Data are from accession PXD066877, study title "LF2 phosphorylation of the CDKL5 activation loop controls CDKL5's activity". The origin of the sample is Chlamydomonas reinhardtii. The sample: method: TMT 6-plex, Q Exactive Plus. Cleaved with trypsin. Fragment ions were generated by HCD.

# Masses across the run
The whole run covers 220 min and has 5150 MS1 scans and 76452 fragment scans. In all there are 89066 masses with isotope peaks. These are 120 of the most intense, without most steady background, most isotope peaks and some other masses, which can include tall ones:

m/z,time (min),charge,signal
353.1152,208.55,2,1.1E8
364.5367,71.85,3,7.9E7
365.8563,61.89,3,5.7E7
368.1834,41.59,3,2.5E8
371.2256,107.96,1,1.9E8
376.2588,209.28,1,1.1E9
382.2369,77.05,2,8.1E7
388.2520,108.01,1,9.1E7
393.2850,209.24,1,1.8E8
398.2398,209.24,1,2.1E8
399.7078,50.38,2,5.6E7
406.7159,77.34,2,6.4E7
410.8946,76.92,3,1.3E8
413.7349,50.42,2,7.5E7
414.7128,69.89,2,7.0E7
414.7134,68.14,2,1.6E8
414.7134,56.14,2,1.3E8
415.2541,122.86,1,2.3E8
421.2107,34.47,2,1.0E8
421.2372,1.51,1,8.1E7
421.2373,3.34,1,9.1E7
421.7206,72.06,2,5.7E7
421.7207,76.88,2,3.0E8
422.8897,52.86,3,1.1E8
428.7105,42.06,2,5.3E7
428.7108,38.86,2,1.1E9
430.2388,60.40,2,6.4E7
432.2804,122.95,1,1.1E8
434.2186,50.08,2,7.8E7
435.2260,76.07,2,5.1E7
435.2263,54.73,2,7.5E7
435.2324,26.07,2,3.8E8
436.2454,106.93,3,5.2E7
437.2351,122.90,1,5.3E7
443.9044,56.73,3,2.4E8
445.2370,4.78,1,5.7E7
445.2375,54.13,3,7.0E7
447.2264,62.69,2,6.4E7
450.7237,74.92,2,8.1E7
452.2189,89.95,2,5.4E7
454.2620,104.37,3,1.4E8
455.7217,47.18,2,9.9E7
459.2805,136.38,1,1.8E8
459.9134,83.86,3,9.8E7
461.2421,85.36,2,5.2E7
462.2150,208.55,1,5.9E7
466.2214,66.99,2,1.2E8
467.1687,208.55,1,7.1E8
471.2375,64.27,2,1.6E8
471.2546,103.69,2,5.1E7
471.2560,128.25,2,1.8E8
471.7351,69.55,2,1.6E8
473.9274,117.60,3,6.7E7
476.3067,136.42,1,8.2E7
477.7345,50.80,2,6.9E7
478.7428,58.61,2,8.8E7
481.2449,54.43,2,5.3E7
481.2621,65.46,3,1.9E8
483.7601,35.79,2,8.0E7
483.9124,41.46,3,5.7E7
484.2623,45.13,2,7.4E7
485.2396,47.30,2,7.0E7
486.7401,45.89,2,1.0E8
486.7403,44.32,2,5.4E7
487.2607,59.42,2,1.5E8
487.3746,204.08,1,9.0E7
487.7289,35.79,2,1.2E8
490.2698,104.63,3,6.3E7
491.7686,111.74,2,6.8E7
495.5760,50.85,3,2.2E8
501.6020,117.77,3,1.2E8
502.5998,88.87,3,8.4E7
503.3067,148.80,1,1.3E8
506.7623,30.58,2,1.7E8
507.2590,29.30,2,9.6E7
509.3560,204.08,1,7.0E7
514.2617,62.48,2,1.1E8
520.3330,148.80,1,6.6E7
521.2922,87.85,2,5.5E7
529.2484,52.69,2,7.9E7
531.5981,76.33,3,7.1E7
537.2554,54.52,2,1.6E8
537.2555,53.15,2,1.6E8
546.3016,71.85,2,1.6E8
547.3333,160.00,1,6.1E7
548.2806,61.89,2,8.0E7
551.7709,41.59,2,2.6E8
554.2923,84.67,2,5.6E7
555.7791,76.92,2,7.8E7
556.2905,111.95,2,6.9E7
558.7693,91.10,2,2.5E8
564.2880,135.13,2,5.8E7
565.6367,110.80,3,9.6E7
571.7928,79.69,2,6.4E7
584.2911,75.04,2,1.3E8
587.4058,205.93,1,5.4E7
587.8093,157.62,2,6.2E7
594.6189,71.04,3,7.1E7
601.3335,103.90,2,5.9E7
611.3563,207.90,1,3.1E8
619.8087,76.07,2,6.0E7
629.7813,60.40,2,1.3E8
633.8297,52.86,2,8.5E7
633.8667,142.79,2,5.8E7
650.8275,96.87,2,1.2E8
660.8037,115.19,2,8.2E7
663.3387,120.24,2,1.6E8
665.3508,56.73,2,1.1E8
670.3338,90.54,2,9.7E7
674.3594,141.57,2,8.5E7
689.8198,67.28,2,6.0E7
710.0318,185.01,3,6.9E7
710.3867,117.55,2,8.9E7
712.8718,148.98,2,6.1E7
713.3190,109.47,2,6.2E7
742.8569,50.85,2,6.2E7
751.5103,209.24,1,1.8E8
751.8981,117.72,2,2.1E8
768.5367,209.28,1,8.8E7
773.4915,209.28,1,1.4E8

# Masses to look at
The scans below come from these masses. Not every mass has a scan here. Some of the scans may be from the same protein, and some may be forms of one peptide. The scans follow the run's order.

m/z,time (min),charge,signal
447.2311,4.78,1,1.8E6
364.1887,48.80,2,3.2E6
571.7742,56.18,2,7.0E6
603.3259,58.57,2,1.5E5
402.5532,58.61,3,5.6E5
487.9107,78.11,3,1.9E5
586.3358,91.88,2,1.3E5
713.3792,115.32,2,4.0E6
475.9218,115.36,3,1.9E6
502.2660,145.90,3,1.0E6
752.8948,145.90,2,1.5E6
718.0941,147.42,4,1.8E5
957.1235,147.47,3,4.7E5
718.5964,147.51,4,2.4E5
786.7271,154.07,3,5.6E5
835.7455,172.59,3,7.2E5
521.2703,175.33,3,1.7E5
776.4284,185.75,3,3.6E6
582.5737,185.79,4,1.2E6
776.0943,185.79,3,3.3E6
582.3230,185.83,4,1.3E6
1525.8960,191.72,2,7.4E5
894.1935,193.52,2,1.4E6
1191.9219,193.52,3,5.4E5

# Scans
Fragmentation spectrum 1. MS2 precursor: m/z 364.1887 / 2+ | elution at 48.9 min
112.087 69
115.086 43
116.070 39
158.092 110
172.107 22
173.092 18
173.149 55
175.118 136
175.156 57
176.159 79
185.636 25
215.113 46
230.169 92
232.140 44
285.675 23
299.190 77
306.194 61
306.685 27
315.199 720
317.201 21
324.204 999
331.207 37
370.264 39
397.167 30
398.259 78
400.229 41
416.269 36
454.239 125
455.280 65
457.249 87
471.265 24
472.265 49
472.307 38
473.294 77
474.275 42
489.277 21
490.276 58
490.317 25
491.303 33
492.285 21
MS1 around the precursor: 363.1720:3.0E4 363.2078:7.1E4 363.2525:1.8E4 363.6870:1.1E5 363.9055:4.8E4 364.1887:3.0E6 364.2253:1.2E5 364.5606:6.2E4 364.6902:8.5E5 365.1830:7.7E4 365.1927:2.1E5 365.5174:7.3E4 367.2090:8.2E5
Interpretation: no reliable match

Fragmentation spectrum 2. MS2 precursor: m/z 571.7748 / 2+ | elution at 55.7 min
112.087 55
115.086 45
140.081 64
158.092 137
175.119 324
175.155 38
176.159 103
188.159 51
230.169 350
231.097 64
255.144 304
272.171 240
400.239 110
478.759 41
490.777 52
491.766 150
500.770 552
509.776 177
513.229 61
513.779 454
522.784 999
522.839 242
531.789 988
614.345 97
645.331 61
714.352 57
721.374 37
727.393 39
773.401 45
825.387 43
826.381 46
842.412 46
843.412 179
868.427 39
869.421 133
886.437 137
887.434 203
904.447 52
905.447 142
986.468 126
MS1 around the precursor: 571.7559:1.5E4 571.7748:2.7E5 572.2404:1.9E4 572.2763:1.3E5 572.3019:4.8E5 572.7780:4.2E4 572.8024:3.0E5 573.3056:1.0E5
Interpretation: (+229.16)-TS(+79.97)QGSTPR
Certainty: fair
Close rivals: (+229.16)-T(+79.97)SQGSTPR (speculative)
Same sequence; the site is what is uncertain.
Assigned peaks, taking the likeliest candidate: precursor-H3PO4²⁺ = 522.784 | intact tag = 230.169 | y1 = 175.119 | y2-NH3 = 255.144 | y2 = 272.171 | y1-NH3 = 158.092 | b2-H3PO4 = 400.239 | y6 = 645.331 | y7-H3PO4 = 714.352 | imm. R-NH3 = 112.087 | b6-H3PO4 = 773.401

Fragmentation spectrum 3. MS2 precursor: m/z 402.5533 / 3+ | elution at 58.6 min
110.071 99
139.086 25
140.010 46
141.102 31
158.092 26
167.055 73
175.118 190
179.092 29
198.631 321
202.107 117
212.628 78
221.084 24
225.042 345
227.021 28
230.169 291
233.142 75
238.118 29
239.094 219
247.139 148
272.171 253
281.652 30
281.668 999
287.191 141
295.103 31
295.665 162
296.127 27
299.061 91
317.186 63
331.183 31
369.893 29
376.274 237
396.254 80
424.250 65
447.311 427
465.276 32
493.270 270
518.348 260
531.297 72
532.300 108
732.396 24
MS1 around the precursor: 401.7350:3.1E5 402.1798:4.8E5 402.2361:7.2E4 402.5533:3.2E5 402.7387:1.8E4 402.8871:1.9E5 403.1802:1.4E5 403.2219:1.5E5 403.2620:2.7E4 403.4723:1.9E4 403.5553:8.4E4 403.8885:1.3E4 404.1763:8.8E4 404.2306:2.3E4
Interpretation: (+229.16)-GHS(+79.97)PAAK(+229.16)
Certainty: firm
Assigned peaks: y2 = 447.311 | intact tag = 230.169 | b3-H3PO4 = 493.270 | y3 = 518.348 | y1 = 376.274 | b4-H3PO4²⁺ = 295.665 | b3-H3PO4²⁺ = 247.139 | b1 = 287.191 | imm. H = 110.071 | a2 = 396.254 | b2²⁺ = 212.628 | b2 = 424.250 | b5-H3PO4²⁺ = 331.183 | precursor-H3PO4³⁺ = 369.893 | b3²⁺ = 296.127 | b6-H3PO4 = 732.396

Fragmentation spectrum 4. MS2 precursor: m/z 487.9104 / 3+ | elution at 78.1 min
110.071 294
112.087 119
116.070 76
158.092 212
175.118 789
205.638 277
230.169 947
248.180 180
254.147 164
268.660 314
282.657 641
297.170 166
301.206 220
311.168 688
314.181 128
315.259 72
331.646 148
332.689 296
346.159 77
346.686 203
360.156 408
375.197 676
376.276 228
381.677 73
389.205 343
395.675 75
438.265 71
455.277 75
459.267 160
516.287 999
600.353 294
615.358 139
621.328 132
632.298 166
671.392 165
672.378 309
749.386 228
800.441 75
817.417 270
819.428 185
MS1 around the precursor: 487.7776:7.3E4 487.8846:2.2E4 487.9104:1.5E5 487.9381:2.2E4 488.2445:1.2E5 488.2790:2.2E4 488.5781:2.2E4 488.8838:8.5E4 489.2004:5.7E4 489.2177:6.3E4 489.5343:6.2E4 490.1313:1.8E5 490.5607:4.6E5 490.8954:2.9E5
Interpretation: (+229.16)-AHS(+79.97)GGAGVGGGGLR
Certainty: firm
Assigned peaks: y6 = 516.287 | intact tag = 230.169 | y1 = 175.118 | b5-H3PO4²⁺ = 311.168 | b7-H3PO4²⁺ = 375.197 | b4-H3PO4²⁺ = 282.657 | b5²⁺ = 360.156 | y8 = 672.378 | imm. H = 110.071 | b7-H3PO4 = 749.386 | b1 = 301.206 | y1-NH3 = 158.092 | b6-H3PO4²⁺ = 346.686 | b3-H3PO4²⁺ = 254.147 | y5 = 459.267 | b4²⁺ = 331.646 | y7 = 615.358 | b5-H3PO4 = 621.328 | imm. R-NH3 = 112.087 | y10 = 800.441 | b6²⁺ = 395.675 | b2 = 438.265

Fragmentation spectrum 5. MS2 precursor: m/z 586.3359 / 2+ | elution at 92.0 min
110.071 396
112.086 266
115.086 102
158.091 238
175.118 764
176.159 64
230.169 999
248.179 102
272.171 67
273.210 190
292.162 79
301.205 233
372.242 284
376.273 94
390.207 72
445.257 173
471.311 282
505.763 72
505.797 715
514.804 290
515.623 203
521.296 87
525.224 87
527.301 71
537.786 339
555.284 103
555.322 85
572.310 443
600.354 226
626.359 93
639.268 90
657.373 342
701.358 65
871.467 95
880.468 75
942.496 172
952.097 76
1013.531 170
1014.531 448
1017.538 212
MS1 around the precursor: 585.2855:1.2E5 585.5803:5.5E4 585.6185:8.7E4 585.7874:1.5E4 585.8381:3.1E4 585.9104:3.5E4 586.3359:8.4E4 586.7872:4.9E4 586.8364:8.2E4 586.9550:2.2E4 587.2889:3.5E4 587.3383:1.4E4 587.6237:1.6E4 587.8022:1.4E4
Interpretation: (+229.16)-AAVEGPGSVR
Certainty: firm
Assigned peaks: intact tag = 230.169 | y1 = 175.118 | y6 = 572.310 | b5 = 657.373 | b2 = 372.242 | b3 = 471.311 | imm. R-NH3 = 112.086 | y1-NH3 = 158.091 | b1 = 301.205 | b4 = 600.354 | a1 = 273.210 | y6-NH3 = 555.284 | y9 = 871.467 | b8-H2O = 880.468 | y7 = 701.358

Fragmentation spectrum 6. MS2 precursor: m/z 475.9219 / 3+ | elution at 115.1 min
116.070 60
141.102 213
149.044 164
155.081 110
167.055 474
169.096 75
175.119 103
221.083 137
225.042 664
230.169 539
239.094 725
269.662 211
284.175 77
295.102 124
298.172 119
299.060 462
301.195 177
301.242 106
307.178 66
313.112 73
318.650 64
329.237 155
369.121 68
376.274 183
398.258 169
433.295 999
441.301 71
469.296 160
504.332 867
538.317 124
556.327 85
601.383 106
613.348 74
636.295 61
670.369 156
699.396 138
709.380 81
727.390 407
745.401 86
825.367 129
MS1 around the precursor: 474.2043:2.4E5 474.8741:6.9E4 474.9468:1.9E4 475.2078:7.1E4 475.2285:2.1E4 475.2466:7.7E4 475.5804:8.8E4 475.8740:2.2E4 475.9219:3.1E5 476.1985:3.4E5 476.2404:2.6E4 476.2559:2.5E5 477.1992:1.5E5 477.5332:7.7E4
Interpretation: (+229.16)-VS(+79.97)ASGGGPAGK(+229.16)
Certainty: firm
Assigned peaks: y2 = 433.295 | y3 = 504.332 | intact tag = 230.169 | b7-H3PO4 = 727.390 | int. PA-CO = 141.102 | y1 = 376.274 | y4²⁺ = 301.195 | b2-H3PO4 = 398.258 | b3-H3PO4 = 469.296 | b6-H3PO4 = 670.369 | b1 = 329.237 | b7 = 825.367 | int. GP = 155.081 | a1 = 301.242 | y4 = 601.383 | b4-H3PO4 = 556.327 | int. PA = 169.096 | b5-H3PO4 = 613.348 | b4-H2O = 636.295

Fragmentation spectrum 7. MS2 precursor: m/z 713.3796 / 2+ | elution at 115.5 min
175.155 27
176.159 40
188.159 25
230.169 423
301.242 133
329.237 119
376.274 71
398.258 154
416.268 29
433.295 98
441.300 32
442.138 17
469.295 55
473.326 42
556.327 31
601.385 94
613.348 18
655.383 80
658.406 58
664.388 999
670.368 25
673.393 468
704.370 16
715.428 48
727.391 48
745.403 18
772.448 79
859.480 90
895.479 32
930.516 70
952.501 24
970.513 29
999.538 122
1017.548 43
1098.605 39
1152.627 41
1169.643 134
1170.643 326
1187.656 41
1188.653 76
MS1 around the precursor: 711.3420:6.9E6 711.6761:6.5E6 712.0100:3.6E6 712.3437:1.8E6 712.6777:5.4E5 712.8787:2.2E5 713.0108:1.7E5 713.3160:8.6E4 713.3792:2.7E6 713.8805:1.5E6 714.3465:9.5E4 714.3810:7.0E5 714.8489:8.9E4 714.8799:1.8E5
Same neutral mass as scan 6, in a different charge state and at about the same time. Shared peaks include scan 6's b1, y1, y2 and y4.
Interpretation: (+229.16)-VS(+79.97)ASGGGPAGK(+229.16)
Certainty: firm
Assigned peaks: precursor-H3PO4²⁺ = 664.388 | intact tag = 230.169 | b2-H3PO4 = 398.258 | a1 = 301.242 | y10-H3PO4 = 999.538 | b1 = 329.237 | y2 = 433.295 | y4 = 601.385 | y8 = 859.480 | y7 = 772.448 | y1 = 376.274 | y9 = 930.516 | y5 = 658.406 | b3-H3PO4 = 469.295 | b7-H3PO4 = 727.391 | y6 = 715.428 | b9-H3PO4 = 895.479 | b4-H3PO4 = 556.327 | y2-NH3 = 416.268 | b6-H3PO4 = 670.368 | b10-H3PO4 = 952.501 | b5-H3PO4 = 613.348 | precursor-H2O²⁺ = 704.370

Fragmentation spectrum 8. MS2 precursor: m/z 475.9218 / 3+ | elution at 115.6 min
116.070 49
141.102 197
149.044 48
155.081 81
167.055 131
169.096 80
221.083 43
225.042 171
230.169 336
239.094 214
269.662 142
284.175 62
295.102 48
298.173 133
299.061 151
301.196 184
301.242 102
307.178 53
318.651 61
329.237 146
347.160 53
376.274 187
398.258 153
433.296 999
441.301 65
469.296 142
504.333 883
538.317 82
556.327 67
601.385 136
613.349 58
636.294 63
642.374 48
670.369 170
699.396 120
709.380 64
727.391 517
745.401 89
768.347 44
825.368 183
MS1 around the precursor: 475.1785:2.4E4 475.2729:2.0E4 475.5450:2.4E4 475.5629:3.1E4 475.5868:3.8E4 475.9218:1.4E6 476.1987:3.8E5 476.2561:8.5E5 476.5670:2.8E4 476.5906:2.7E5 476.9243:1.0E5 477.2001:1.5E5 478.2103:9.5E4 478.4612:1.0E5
Same precursor as scan 6. Shared peaks include that scan's b1, b7, y1, y2, y3, y4 and y4²⁺.
Interpretation: (+229.16)-VS(+79.97)ASGGGPAGK(+229.16)
Certainty: firm
Assigned peaks: y2 = 433.296 | y3 = 504.333 | b7-H3PO4 = 727.391 | intact tag = 230.169 | int. PA-CO = 141.102 | y1 = 376.274 | y4²⁺ = 301.196 | b7 = 825.368 | b6-H3PO4 = 670.369 | b2-H3PO4 = 398.258 | b1 = 329.237 | b3-H3PO4 = 469.296 | y4 = 601.385 | a1 = 301.242 | int. GP = 155.081 | int. PA = 169.096 | b4-H3PO4 = 556.327 | b4-H2O = 636.294 | b5-H3PO4 = 613.349 | b6 = 768.347

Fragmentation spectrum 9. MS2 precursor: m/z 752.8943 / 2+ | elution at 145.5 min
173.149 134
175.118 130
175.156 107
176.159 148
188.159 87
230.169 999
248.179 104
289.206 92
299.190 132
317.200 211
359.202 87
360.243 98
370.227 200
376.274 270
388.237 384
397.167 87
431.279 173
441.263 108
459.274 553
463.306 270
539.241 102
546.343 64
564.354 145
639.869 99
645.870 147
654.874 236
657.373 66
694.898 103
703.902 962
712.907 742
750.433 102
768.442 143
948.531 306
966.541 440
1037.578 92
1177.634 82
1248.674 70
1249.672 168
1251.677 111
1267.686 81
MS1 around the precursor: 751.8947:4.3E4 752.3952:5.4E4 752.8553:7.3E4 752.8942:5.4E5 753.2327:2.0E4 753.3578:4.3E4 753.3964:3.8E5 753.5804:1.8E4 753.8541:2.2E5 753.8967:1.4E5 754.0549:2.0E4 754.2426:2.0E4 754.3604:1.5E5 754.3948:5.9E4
Interpretation: (+229.16)-S(+79.97)AAPTGFTSK(+229.16)
Certainty: fair
Close rivals: (+229.16)-SAAPT(+79.97)GFTSK(+229.16) (speculative)
Same sequence; the site is what is uncertain.
Assigned peaks, taking the likeliest candidate: intact tag = 230.169 | precursor-H3PO4²⁺ = 703.902 | y7 = 966.541 | y7-H2O = 948.531 | y2 = 463.306 | y1 = 376.274 | b2-H3PO4 = 370.227 | y3 = 564.354 | y5 = 768.442 | b3-H3PO4 = 441.263 | y5-H2O = 750.433 | b3 = 539.241 | y8 = 1037.578 | b1 = 397.167 | y3-H2O = 546.343

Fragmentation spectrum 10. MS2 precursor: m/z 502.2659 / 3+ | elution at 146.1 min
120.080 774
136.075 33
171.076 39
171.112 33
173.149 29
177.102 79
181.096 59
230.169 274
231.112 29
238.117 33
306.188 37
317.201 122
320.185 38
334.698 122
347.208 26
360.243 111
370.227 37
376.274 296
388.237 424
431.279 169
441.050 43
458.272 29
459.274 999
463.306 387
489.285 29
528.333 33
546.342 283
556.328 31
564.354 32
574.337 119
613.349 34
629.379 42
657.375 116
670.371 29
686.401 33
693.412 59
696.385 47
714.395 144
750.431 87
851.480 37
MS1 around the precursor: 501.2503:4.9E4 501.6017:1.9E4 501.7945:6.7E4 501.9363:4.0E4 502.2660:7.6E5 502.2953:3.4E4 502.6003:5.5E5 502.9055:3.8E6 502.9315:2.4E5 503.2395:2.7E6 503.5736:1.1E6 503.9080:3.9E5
Interpretation: (+229.16)-SAAPTGFT(+79.97)SK(+229.16)
Certainty: firm
Assigned peaks: b3 = 459.274 | imm. F = 120.080 | b2 = 388.237 | y2 = 463.306 | y1 = 376.274 | y3-H3PO4 = 546.342 | intact tag = 230.169 | a3 = 431.279 | b6 = 714.395 | b1 = 317.201 | b5 = 657.375 | a2 = 360.243 | y5-H3PO4 = 750.431 | y4-H3PO4 = 693.412 | b6-H2O = 696.385 | a5 = 629.379 | b2-H2O = 370.227 | y6-H3PO4 = 851.480 | a6 = 686.401 | a4 = 528.333 | b4 = 556.328 | y4-H3PO4²⁺ = 347.208

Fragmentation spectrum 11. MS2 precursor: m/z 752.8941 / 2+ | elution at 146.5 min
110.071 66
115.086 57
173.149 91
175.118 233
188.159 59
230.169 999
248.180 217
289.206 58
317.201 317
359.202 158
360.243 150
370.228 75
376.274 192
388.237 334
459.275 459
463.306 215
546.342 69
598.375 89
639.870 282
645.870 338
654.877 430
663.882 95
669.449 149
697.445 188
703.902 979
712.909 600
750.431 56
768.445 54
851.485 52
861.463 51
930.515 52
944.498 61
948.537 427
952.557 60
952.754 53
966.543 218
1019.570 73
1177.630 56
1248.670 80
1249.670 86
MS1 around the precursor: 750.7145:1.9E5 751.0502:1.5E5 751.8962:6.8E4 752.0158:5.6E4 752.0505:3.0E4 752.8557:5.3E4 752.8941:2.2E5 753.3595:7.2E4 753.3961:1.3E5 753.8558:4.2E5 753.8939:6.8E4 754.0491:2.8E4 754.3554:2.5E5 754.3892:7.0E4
The same neutral mass as scan 10, at another charge and at about the same time. The peaks in common include that scan's b1, b2, b3, y1 and y2.
Interpretation: (+229.16)-SAAPTGFT(+79.97)SK(+229.16)
Certainty: good
Assigned peaks: intact tag = 230.169 | precursor-H3PO4²⁺ = 703.902 | b3 = 459.275 | y7-H3PO4 = 948.537 | b2 = 388.237 | b1 = 317.201 | y2 = 463.306 | y1 = 376.274 | a2 = 360.243 | b2-H2O = 370.228 | y8-H3PO4 = 1019.570 | y3-H3PO4 = 546.342 | b8-H3PO4 = 944.498 | a1 = 289.206 | y5-H3PO4 = 750.431 | y6-H3PO4 = 851.485 | b7 = 861.463

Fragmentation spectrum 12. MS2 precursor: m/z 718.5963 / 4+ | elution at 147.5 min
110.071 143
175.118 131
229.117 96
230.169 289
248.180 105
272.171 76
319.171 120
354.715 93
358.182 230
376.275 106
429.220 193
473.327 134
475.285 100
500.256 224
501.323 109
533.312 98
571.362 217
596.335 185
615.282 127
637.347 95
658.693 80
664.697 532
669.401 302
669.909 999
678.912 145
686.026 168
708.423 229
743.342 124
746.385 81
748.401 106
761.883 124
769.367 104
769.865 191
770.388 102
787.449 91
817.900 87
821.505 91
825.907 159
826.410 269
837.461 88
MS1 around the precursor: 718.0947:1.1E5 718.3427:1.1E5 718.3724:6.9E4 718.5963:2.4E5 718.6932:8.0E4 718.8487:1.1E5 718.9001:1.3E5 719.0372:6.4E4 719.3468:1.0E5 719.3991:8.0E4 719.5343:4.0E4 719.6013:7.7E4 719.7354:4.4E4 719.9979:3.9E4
Interpretation: (+229.16)-TTTTNNTSSDERLPPLAGADAAGGS(+79.97)R as its M+2 isotope
Certainty: good
Assigned peaks: intact tag = 230.169 | b13²⁺ 13C = 826.410 | y4-H3PO4 = 358.182 | y6-H3PO4 = 500.256 | y5-H3PO4 = 429.220 | b12²⁺ 13C = 769.865 | b13²⁺ = 825.907 | y1 = 175.118 | y7-H3PO4 = 615.282 | y9-H3PO4 = 743.342 | b5 = 748.401 | b12²⁺ = 769.367 | b3 = 533.312

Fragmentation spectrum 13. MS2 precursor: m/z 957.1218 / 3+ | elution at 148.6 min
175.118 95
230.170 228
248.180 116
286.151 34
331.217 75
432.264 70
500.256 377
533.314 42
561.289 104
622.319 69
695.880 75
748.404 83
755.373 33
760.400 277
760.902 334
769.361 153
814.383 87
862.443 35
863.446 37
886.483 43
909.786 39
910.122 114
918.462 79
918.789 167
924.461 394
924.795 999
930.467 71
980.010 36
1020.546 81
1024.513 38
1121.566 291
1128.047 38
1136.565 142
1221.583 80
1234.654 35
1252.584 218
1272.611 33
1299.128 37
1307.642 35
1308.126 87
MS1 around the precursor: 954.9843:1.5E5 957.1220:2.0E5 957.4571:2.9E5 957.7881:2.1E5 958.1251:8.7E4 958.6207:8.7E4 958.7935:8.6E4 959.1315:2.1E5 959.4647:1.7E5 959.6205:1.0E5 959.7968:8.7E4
Interpretation: (+229.16)-TTTTNNTSSDERLPPLAGADAAGGS(+79.97)R
Certainty: firm
Assigned peaks: precursor-H3PO4³⁺ 13C = 924.795 | precursor-H3PO4³⁺ = 924.461 | y6-H3PO4 = 500.256 | y16-H3PO4²⁺ 13C = 760.902 | y13-H3PO4 = 1121.566 | y16-H3PO4²⁺ = 760.400 | intact tag = 230.170 | b10 = 1252.584 | b12²⁺ = 769.361 | b20²⁺ = 1136.565 | y13-H3PO4²⁺ = 561.289 | y1 = 175.118 | y10-H3PO4 = 814.383 | b5 = 748.404 | y15-H3PO4²⁺ = 695.880 | b1 = 331.217 | b2 = 432.264 | b3 = 533.314 | b20-NH3²⁺ = 1128.047 | y12-H3PO4 = 1024.513 | b25-H3PO4²⁺ = 1299.128 | b6 13C = 863.446 | y14-H3PO4 = 1234.654 | b6 = 862.443 | int. ER = 286.151

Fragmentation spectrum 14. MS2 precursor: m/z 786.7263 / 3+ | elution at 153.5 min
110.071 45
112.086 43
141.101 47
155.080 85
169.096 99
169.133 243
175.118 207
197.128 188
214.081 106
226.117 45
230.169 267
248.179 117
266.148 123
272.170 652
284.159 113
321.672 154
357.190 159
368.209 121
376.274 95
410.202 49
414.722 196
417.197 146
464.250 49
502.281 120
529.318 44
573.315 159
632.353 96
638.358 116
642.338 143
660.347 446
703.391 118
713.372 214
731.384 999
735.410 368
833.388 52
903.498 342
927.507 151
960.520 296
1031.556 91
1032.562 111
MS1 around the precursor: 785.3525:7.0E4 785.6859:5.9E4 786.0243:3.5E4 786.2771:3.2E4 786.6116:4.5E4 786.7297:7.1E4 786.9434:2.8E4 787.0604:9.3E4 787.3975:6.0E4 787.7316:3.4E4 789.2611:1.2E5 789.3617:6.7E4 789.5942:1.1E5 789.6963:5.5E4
Interpretation: (+229.16)-GGASASAPVSGSAAGPAPPSLS(+79.97)PR
Certainty: good
Close rivals: (+229.16)-GGASASAPVSGSAAGPAPPS(+79.97)LSPR (speculative)
Same sequence; the site is what is uncertain.
Assigned peaks, taking the likeliest candidate: b7 = 731.384 | y2 = 272.170 | b6 = 660.347 | y7-H3PO4 = 735.410 | y9-H3PO4 = 903.498 | y10-H3PO4 = 960.520 | intact tag = 230.169 | int. PV-CO = 169.133 | b7-H2O = 713.372 | y1 = 175.118 | int. PV = 197.128 | b5 = 573.315 | b9 = 927.507 | y7²⁺ = 417.197 | b6-H2O = 642.338 | int. PAP = 266.148 | y7-H3PO4²⁺ = 368.209 | b4 = 502.281 | a7 = 703.391 | y6-H3PO4 = 638.358 | int. PVS = 284.159 | y11-H3PO4 13C = 1032.562 | int. AP = 169.096 | a6 = 632.353 | y11-H3PO4 = 1031.556 | int. GP = 155.080 | y7 = 833.388 | int. AP-CO = 141.101 | int. AGP = 226.117 | imm. R-NH3 = 112.086

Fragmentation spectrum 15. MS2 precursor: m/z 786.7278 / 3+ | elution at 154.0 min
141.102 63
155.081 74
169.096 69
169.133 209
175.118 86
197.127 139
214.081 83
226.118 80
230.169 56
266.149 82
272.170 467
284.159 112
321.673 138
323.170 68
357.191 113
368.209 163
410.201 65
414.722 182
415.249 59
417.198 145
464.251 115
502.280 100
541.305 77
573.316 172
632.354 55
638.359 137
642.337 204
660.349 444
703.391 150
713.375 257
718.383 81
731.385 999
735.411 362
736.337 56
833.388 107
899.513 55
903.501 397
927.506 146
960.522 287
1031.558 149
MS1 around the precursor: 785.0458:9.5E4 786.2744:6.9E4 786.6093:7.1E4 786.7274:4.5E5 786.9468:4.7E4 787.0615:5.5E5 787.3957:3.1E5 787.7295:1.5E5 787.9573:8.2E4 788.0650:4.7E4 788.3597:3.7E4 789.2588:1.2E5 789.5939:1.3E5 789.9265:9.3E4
The same precursor as scan 14. The peaks in common include scan 14's b5, b6, b7, b9, y1, y2, y7 and y7²⁺.
Interpretation: (+229.16)-GGASASAPVSGSAAGPAPPSLS(+79.97)PR
Certainty: good
Close rivals: (+229.16)-GGASASAPVSGSAAGPAPPS(+79.97)LSPR (speculative)
Same sequence; the site is what is uncertain.
Assigned peaks, taking the likeliest candidate: b7 = 731.385 | y2 = 272.170 | b6 = 660.349 | y9-H3PO4 = 903.501 | y7-H3PO4 = 735.411 | y10-H3PO4 = 960.522 | b7-H2O = 713.375 | int. PV-CO = 169.133 | b6-H2O = 642.337 | b5 = 573.316 | y7-H3PO4²⁺ = 368.209 | a7 = 703.391 | y11-H3PO4 = 1031.558 | b9 = 927.506 | y7²⁺ = 417.198 | int. PV = 197.127 | y6-H3PO4 = 638.359 | int. PVS = 284.159 | y7 = 833.388 | b4 = 502.280 | y1 = 175.118 | int. PAP = 266.149 | int. AGP = 226.118 | y5-H3PO4 = 541.305 | int. GP = 155.081 | int. AP = 169.096 | int. GPAP = 323.170 | int. AP-CO = 141.102 | b3 = 415.249 | y6 = 736.337 | intact tag = 230.169 | a6 = 632.354 | a9 = 899.513

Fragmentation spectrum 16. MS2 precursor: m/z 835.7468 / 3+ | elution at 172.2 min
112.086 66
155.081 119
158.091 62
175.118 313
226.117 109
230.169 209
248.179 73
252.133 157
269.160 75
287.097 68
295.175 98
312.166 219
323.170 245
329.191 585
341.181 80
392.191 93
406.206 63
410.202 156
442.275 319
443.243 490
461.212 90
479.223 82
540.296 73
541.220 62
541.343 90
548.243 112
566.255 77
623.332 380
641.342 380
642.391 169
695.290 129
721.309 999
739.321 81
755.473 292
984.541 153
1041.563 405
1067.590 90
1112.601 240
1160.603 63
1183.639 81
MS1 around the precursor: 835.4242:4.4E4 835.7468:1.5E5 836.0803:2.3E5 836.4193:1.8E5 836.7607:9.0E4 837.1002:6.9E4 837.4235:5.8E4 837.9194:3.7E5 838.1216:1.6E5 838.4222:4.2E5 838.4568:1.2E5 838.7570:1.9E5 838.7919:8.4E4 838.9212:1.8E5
Interpretation: (+229.16)-SGS(+79.97)PTPPGASSSAAGGGDITVLPGR
Certainty: good
Close rivals: (+229.16)-S(+79.97)GSPTPPGASSSAAGGGDITVLPGR (speculative)
Same sequence; the site is what is uncertain.
Assigned peaks, taking the likeliest candidate: b5-H2O = 721.309 | y3 = 329.191 | b3-H3PO4 = 443.243 | y11 = 1041.563 | b5-H3PO4 = 641.342 | y4 = 442.275 | y1 = 175.118 | y7 = 755.473 | int. PPGA = 323.170 | y12 = 1112.601 | y3-NH3 = 312.166 | intact tag = 230.169 | y6 = 642.391 | int. PPG = 252.133 | int. PPGAS = 410.202 | y10 = 984.541 | int. PG = 155.081 | int. PGA = 226.117 | y5 = 541.343 | y13 = 1183.639 | b5 = 739.321 | b4-H3PO4 = 540.296 | int. GGGD = 287.097 | imm. R-NH3 = 112.086 | b3 = 541.220 | y1-NH3 = 158.091

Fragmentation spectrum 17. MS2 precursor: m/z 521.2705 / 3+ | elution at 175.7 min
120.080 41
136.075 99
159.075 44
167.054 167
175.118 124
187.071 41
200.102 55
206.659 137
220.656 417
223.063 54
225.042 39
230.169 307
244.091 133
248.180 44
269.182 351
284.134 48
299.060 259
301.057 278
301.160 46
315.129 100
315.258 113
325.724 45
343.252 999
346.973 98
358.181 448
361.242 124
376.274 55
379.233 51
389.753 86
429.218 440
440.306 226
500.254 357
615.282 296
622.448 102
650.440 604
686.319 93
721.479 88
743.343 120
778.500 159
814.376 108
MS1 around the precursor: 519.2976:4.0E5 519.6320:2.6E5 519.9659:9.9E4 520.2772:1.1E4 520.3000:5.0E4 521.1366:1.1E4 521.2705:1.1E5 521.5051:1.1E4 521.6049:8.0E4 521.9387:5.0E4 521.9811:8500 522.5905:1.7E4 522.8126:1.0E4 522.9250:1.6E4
Interpretation: (+229.16)-LPPLAGADAAGGS(+79.97)R
Certainty: firm
Assigned peaks: b1 = 343.252 | b4 = 650.440 | y4-H3PO4 = 358.181 | y5-H3PO4 = 429.218 | y6-H3PO4 = 500.254 | intact tag = 230.169 | y7-H3PO4 = 615.282 | b2 = 440.306 | b6 = 778.500 | int. GAD = 244.091 | y1 = 175.118 | y9-H3PO4 = 743.343 | a1 = 315.258 | y10-H3PO4 = 814.376 | a4 = 622.448 | int. AGAD = 315.129 | y8-H3PO4 = 686.319 | b5 = 721.479 | int. AGA = 200.102 | int. PPLA = 379.233 | y3-H3PO4 = 301.160 | int. AD-CO = 159.075 | int. AD = 187.071

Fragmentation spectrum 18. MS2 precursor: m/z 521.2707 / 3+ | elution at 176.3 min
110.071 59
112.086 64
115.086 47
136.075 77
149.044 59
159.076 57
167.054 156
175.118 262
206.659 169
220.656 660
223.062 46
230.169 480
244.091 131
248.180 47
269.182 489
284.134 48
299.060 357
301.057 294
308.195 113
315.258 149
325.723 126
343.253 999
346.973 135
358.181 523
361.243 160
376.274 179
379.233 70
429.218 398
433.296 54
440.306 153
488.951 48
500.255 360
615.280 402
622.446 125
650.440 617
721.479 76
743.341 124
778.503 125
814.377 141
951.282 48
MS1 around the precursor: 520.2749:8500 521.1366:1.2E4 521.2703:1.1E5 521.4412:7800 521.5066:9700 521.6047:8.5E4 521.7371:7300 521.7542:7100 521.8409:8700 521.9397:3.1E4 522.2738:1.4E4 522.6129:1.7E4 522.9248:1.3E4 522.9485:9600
The same precursor as scan 17. Shared peaks include scan 17's b1, b2, b4, b5, b6 and y1.
Interpretation: (+229.16)-LPPLAGADAAGGS(+79.97)R
Certainty: firm
Assigned peaks: b1 = 343.253 | b4 = 650.440 | y4-H3PO4 = 358.181 | intact tag = 230.169 | y7-H3PO4 = 615.280 | y5-H3PO4 = 429.218 | y6-H3PO4 = 500.255 | y1 = 175.118 | b2 = 440.306 | a1 = 315.258 | y10-H3PO4 = 814.377 | int. GAD = 244.091 | b6 = 778.503 | a4 = 622.446 | y9-H3PO4 = 743.341 | int. PPL = 308.195 | b5 = 721.479 | int. PPLA = 379.233 | imm. R-NH3 = 112.086

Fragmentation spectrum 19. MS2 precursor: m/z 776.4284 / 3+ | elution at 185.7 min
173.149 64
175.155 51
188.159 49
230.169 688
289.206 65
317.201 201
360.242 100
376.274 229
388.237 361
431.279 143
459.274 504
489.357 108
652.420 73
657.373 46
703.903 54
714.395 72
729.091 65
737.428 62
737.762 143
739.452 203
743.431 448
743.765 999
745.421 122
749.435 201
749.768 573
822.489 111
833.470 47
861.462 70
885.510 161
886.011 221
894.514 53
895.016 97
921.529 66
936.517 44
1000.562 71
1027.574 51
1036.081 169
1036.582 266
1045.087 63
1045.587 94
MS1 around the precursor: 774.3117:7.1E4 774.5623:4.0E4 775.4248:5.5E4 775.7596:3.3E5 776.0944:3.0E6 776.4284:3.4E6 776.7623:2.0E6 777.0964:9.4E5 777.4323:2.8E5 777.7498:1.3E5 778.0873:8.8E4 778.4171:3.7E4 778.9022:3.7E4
Interpretation: (+229.16)-SAAPTGFTSK(+229.16)T(+79.97)SYLK(+229.16) as its M+1 isotope
Certainty: good
Close rivals: (+229.16)-SAAPTGFTS(+79.97)K(+229.16)TSYLK(+229.16) as its M+1 isotope (speculative)
Same sequence; the site is what is uncertain.
Assigned peaks, taking the likeliest candidate: precursor-H3PO4³⁺ 13C = 743.765 | intact tag = 230.169 | b3 = 459.274 | precursor-H3PO4³⁺ = 743.431 | b2 = 388.237 | y1 = 376.274 | y12-H3PO4²⁺ 13C = 886.011 | y4 = 739.452 | b1 = 317.201 | y12-H3PO4²⁺ = 885.510 | a3 = 431.279 | b11-H3PO4²⁺ = 745.421 | y5-H3PO4 = 822.489 | y2 = 489.357 | a2 = 360.242 | y3 = 652.420 | b6 = 714.395 | b7 = 861.462 | a1 = 289.206 | b10²⁺ = 703.903 | a7 = 833.470 | b5 = 657.373

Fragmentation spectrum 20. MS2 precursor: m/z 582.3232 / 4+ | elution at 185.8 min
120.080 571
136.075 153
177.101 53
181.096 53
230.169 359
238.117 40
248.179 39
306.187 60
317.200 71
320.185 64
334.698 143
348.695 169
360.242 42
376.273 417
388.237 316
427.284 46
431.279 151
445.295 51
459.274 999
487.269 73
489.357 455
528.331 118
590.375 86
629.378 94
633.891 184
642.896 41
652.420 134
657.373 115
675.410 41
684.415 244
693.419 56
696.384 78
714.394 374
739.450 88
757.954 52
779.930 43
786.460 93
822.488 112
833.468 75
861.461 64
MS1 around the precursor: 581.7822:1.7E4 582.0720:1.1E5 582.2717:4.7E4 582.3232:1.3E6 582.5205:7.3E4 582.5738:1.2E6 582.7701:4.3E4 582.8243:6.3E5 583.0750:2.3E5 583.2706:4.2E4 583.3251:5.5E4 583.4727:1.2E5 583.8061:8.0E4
Against scan 10, this peptide measures about 821.49 Da heavier. Recurring here: scan 10's b1, b2, b3, b5, b6 and y1.
Interpretation: (+229.16)-SAAPTGFTSK(+229.16)T(+79.97)SYLK(+229.16)
Certainty: fair
Close rivals: (+229.16)-SAAPTGFTSK(+229.16)TS(+79.97)YLK(+229.16) (speculative); (+229.16)-SAAPTGFTS(+79.97)K(+229.16)TSYLK(+229.16) (speculative)
Same sequence; the site is what is uncertain.
Assigned peaks, taking the likeliest candidate: b3 = 459.274 | imm. F = 120.080 | y2 = 489.357 | y1 = 376.273 | b6 = 714.394 | intact tag = 230.169 | b2 = 388.237 | y8-H3PO4²⁺ = 684.415 | y7-H3PO4²⁺ = 633.891 | imm. Y = 136.075 | a3 = 431.279 | y3 = 652.420 | b5 = 657.373 | y5-H3PO4 = 822.488 | a5 = 629.378 | y10-H3PO4²⁺ = 786.460 | y4 = 739.450 | y6-H3PO4²⁺ = 590.375 | b6-H2O = 696.384 | a7 = 833.468 | b1 = 317.200 | b7 = 861.461 | y9-H3PO4²⁺ = 757.954 | int. SK(+229.16) = 445.295 | int. SK(+229.16)-H2O = 427.284 | a2 = 360.242

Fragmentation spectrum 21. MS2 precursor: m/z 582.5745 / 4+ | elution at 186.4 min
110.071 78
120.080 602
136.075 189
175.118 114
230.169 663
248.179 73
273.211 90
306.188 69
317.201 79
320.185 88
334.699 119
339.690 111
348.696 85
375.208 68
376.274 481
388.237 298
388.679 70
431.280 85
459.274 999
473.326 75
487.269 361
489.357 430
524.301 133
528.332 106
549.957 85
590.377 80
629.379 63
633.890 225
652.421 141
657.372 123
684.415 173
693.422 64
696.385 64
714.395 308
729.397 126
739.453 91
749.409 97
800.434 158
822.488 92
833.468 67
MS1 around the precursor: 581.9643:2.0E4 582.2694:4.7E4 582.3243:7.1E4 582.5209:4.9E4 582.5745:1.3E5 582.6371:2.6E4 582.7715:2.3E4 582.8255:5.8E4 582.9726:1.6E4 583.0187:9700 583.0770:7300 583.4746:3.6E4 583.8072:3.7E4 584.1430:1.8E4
Interpretation: (+229.16)-SAAPTGFTSK(+229.16)T(+79.97)SYLK(+229.16) as its M+1 isotope
Certainty: fair
Close rivals: (+229.16)-SAAPTGFTSK(+229.16)TS(+79.97)YLK(+229.16) as its M+1 isotope (speculative); (+229.16)-SAAPTGFTS(+79.97)K(+229.16)TSYLK(+229.16) as its M+1 isotope (speculative)
Same sequence; the site is what is uncertain.
Assigned peaks, taking the likeliest candidate: b3 = 459.274 | intact tag = 230.169 | imm. F = 120.080 | y1 = 376.274 | y2 = 489.357 | b6 = 714.395 | b2 = 388.237 | y7-H3PO4²⁺ = 633.890 | imm. Y = 136.075 | y8-H3PO4²⁺ = 684.415 | y3 = 652.421 | b5 = 657.372 | y5-H3PO4 = 822.488 | y4 = 739.453 | a3 = 431.280 | y6-H3PO4²⁺ = 590.377 | b1 = 317.201 | b6-H2O = 696.385 | a5 = 629.379

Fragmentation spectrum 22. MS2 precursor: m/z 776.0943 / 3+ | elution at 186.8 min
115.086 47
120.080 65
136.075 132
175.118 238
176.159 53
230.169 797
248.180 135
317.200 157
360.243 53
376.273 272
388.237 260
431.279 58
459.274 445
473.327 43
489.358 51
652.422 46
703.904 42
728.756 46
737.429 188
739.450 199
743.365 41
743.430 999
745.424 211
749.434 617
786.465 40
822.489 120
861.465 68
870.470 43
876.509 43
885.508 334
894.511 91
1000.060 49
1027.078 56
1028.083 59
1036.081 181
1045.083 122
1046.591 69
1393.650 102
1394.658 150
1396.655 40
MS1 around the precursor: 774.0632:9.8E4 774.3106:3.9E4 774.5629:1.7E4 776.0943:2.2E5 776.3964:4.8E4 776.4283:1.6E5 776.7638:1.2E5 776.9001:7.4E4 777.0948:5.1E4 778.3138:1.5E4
Compared with scan 10, the neutral mass is about 821.49 Da heavier. Shared peaks include that scan's b1, b2, b3 and y1.
Interpretation: (+229.16)-SAAPTGFTSK(+229.16)T(+79.97)SYLK(+229.16)
Certainty: good
Assigned peaks: precursor-H3PO4³⁺ = 743.430 | intact tag = 230.169 | b3 = 459.274 | y12-H3PO4²⁺ = 885.508 | y1 = 376.273 | b2 = 388.237 | b11-H3PO4²⁺ = 745.424 | y4 = 739.450 | b1 = 317.200 | imm. Y = 136.075 | y5-H3PO4 = 822.489 | b7 = 861.465 | imm. F = 120.080 | a3 = 431.279 | a2 = 360.243 | y2 = 489.358 | y3 = 652.422 | b13-H3PO4²⁺ = 870.470 | b10²⁺ = 703.904 | y10-H3PO4²⁺ = 786.465

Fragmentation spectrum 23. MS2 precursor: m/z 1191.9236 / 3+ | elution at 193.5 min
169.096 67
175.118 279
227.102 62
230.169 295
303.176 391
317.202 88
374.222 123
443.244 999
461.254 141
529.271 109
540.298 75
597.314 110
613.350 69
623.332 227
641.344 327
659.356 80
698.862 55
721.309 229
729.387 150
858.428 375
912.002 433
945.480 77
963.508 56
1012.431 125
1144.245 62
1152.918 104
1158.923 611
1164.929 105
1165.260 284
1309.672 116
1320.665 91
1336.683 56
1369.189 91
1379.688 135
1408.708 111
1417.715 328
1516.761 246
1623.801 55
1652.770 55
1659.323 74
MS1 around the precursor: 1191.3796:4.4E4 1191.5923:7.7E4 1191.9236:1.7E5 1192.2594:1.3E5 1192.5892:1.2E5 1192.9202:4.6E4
Interpretation: (+229.16)-SGS(+79.97)PTPPGASSSAAGGGDITVLPGRLDELSPEQR as its M+1 isotope
Certainty: fair
Close rivals: (+229.16)-SGSPT(+79.97)PPGASSSAAGGGDITVLPGRLDELSPEQR as its M+1 isotope (speculative)
Same sequence; the site is what is uncertain.
Assigned peaks, taking the likeliest candidate: b3-H3PO4 = 443.244 | precursor-H3PO4³⁺ = 1158.923 | y16²⁺ = 912.002 | y2 = 303.176 | y7 = 858.428 | y29²⁺ = 1417.715 | b5-H3PO4 = 641.344 | intact tag = 230.169 | y1 = 175.118 | y31²⁺ = 1516.761 | b5-H2O = 721.309 | y6 = 729.387 | y12-NH3 = 1379.688 | b2 = 374.222 | y29-H2O²⁺ = 1408.708 | y4 = 529.271 | y28²⁺ = 1369.189 | y27²⁺ = 1320.665 | b1 = 317.202 | b4-H3PO4 = 540.298 | int. PE = 227.102 | b9-H3PO4 = 963.508 | b18-H3PO4 = 1652.770 | y12²⁺ = 698.862

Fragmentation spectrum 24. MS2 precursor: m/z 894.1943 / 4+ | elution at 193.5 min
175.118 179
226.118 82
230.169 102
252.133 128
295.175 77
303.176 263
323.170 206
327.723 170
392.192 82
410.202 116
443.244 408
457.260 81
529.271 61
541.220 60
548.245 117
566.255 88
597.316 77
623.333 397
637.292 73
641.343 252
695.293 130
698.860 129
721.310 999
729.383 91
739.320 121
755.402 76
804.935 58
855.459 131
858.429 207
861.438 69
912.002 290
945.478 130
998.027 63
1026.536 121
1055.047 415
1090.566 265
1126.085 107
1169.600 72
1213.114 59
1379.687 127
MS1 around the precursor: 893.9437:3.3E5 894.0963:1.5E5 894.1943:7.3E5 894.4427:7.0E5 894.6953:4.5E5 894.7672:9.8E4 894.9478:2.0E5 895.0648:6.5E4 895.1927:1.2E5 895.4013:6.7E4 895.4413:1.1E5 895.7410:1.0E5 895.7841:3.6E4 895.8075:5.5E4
Interpretation: (+229.16)-SGS(+79.97)PTPPGASSSAAGGGDITVLPGRLDELSPEQR as its M+1 isotope
Certainty: fair
Close rivals: (+229.16)-S(+79.97)GSPTPPGASSSAAGGGDITVLPGRLDELSPEQR as its M+1 isotope (speculative)
Same sequence; the site is what is uncertain.
Assigned peaks, taking the likeliest candidate: b5-H2O = 721.310 | y20²⁺ = 1055.047 | b3-H3PO4 = 443.244 | y16²⁺ = 912.002 | y21²⁺ = 1090.566 | y2 = 303.176 | b5-H3PO4 = 641.343 | y7 = 858.429 | int. PPGA = 323.170 | y1 = 175.118 | y15²⁺ = 855.459 | y29³⁺ = 945.478 | y12²⁺ = 698.860 | int. PPG = 252.133 | y12-NH3 = 1379.687 | b5 = 739.320 | y19²⁺ = 1026.536 | int. PPGAS = 410.202 | y22²⁺ = 1126.085 | intact tag = 230.169 | y6 = 729.383 | int. PGA = 226.118 | y13²⁺ = 755.402 | y23²⁺ = 1169.600 | y18²⁺ = 998.027 | y4 = 529.271 | b3 = 541.220 | y24²⁺ = 1213.114 | y14²⁺ = 804.935

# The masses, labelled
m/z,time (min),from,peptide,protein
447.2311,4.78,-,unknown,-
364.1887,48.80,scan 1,unknown,-
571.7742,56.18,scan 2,(+229.16)-TS(+79.97)QGSTPR (site uncertain),Uncharacterized protein (A0A2K3DZM3)
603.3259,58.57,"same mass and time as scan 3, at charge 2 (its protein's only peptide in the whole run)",(+229.16)-GHS(+79.97)PAAK(+229.16),ribonuclease Z (A0A2K3E7B1) (rests on one peptide)
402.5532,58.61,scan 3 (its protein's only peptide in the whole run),(+229.16)-GHS(+79.97)PAAK(+229.16),ribonuclease Z (A0A2K3E7B1) (rests on one peptide)
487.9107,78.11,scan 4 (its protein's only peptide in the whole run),(+229.16)-AHS(+79.97)GGAGVGGGGLR,Uncharacterized protein (A0A2K3CX47) (rests on one peptide)
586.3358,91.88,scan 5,(+229.16)-AAVEGPGSVR,SAM domain-containing protein (A0A2K3CW66)
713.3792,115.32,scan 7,(+229.16)-VS(+79.97)ASGGGPAGK(+229.16),Uncharacterized protein (A0A2K3DZM3)
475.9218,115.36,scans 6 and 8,(+229.16)-VS(+79.97)ASGGGPAGK(+229.16),Uncharacterized protein (A0A2K3DZM3)
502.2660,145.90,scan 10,(+229.16)-SAAPTGFT(+79.97)SK(+229.16),Uncharacterized protein (A8JEB9)
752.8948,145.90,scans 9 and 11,(+229.16)-SAAPTGFT(+79.97)SK(+229.16),Uncharacterized protein (A8JEB9)
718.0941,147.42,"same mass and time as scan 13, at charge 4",(+229.16)-TTTTNNTSSDERLPPLAGADAAGGS(+79.97)R,CFAP157
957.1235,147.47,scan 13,(+229.16)-TTTTNNTSSDERLPPLAGADAAGGS(+79.97)R,CFAP157
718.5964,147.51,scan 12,(+229.16)-TTTTNNTSSDERLPPLAGADAAGGS(+79.97)R as its M+2 isotope,CFAP157
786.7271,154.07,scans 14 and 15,(+229.16)-GGASASAPVSGSAAGPAPPSLS(+79.97)PR (site uncertain),Uncharacterized protein (A0A2K3DZM3)
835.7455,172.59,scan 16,(+229.16)-SGS(+79.97)PTPPGASSSAAGGGDITVLPGR (site uncertain),CFAP157
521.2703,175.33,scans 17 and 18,(+229.16)-LPPLAGADAAGGS(+79.97)R,CFAP157
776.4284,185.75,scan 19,(+229.16)-SAAPTGFTSK(+229.16)T(+79.97)SYLK(+229.16) as its M+1 isotope (site uncertain),Uncharacterized protein (A8JEB9)
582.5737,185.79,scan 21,(+229.16)-SAAPTGFTSK(+229.16)T(+79.97)SYLK(+229.16) as its M+1 isotope (site uncertain),Uncharacterized protein (A8JEB9)
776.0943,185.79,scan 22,(+229.16)-SAAPTGFTSK(+229.16)T(+79.97)SYLK(+229.16),Uncharacterized protein (A8JEB9)
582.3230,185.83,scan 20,(+229.16)-SAAPTGFTSK(+229.16)T(+79.97)SYLK(+229.16) (site uncertain),Uncharacterized protein (A8JEB9)
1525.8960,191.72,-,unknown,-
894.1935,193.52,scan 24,(+229.16)-SGS(+79.97)PTPPGASSSAAGGGDITVLPGRLDELSPEQR as its M+1 isotope (site uncertain),CFAP157
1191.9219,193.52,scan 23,(+229.16)-SGS(+79.97)PTPPGASSSAAGGGDITVLPGRLDELSPEQR as its M+1 isotope (site uncertain),CFAP157

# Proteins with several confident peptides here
- Scans 2, 6, 7, 8, 14 and 15: 3 peptides of Uncharacterized protein (CHLRE_03g202001v5, A0A2K3DZM3). These scans cover residues 843-853, 1204-1227 and 1390-1397 of its 2754 residues.
- Scans 9, 10, 11, 19, 20, 21 and 22: 2 peptides of Uncharacterized protein (CHLRE_15g637050v5, A8JEB9). These scans cover residues 75-89 of its 122 residues.
- Scans 12, 13, 16, 17, 18, 23 and 24: 4 peptides of Cilia- and flagella-associated protein 157 (CFAP157, A8JID5). These scans cover residues 935-994 of its 1206 residues.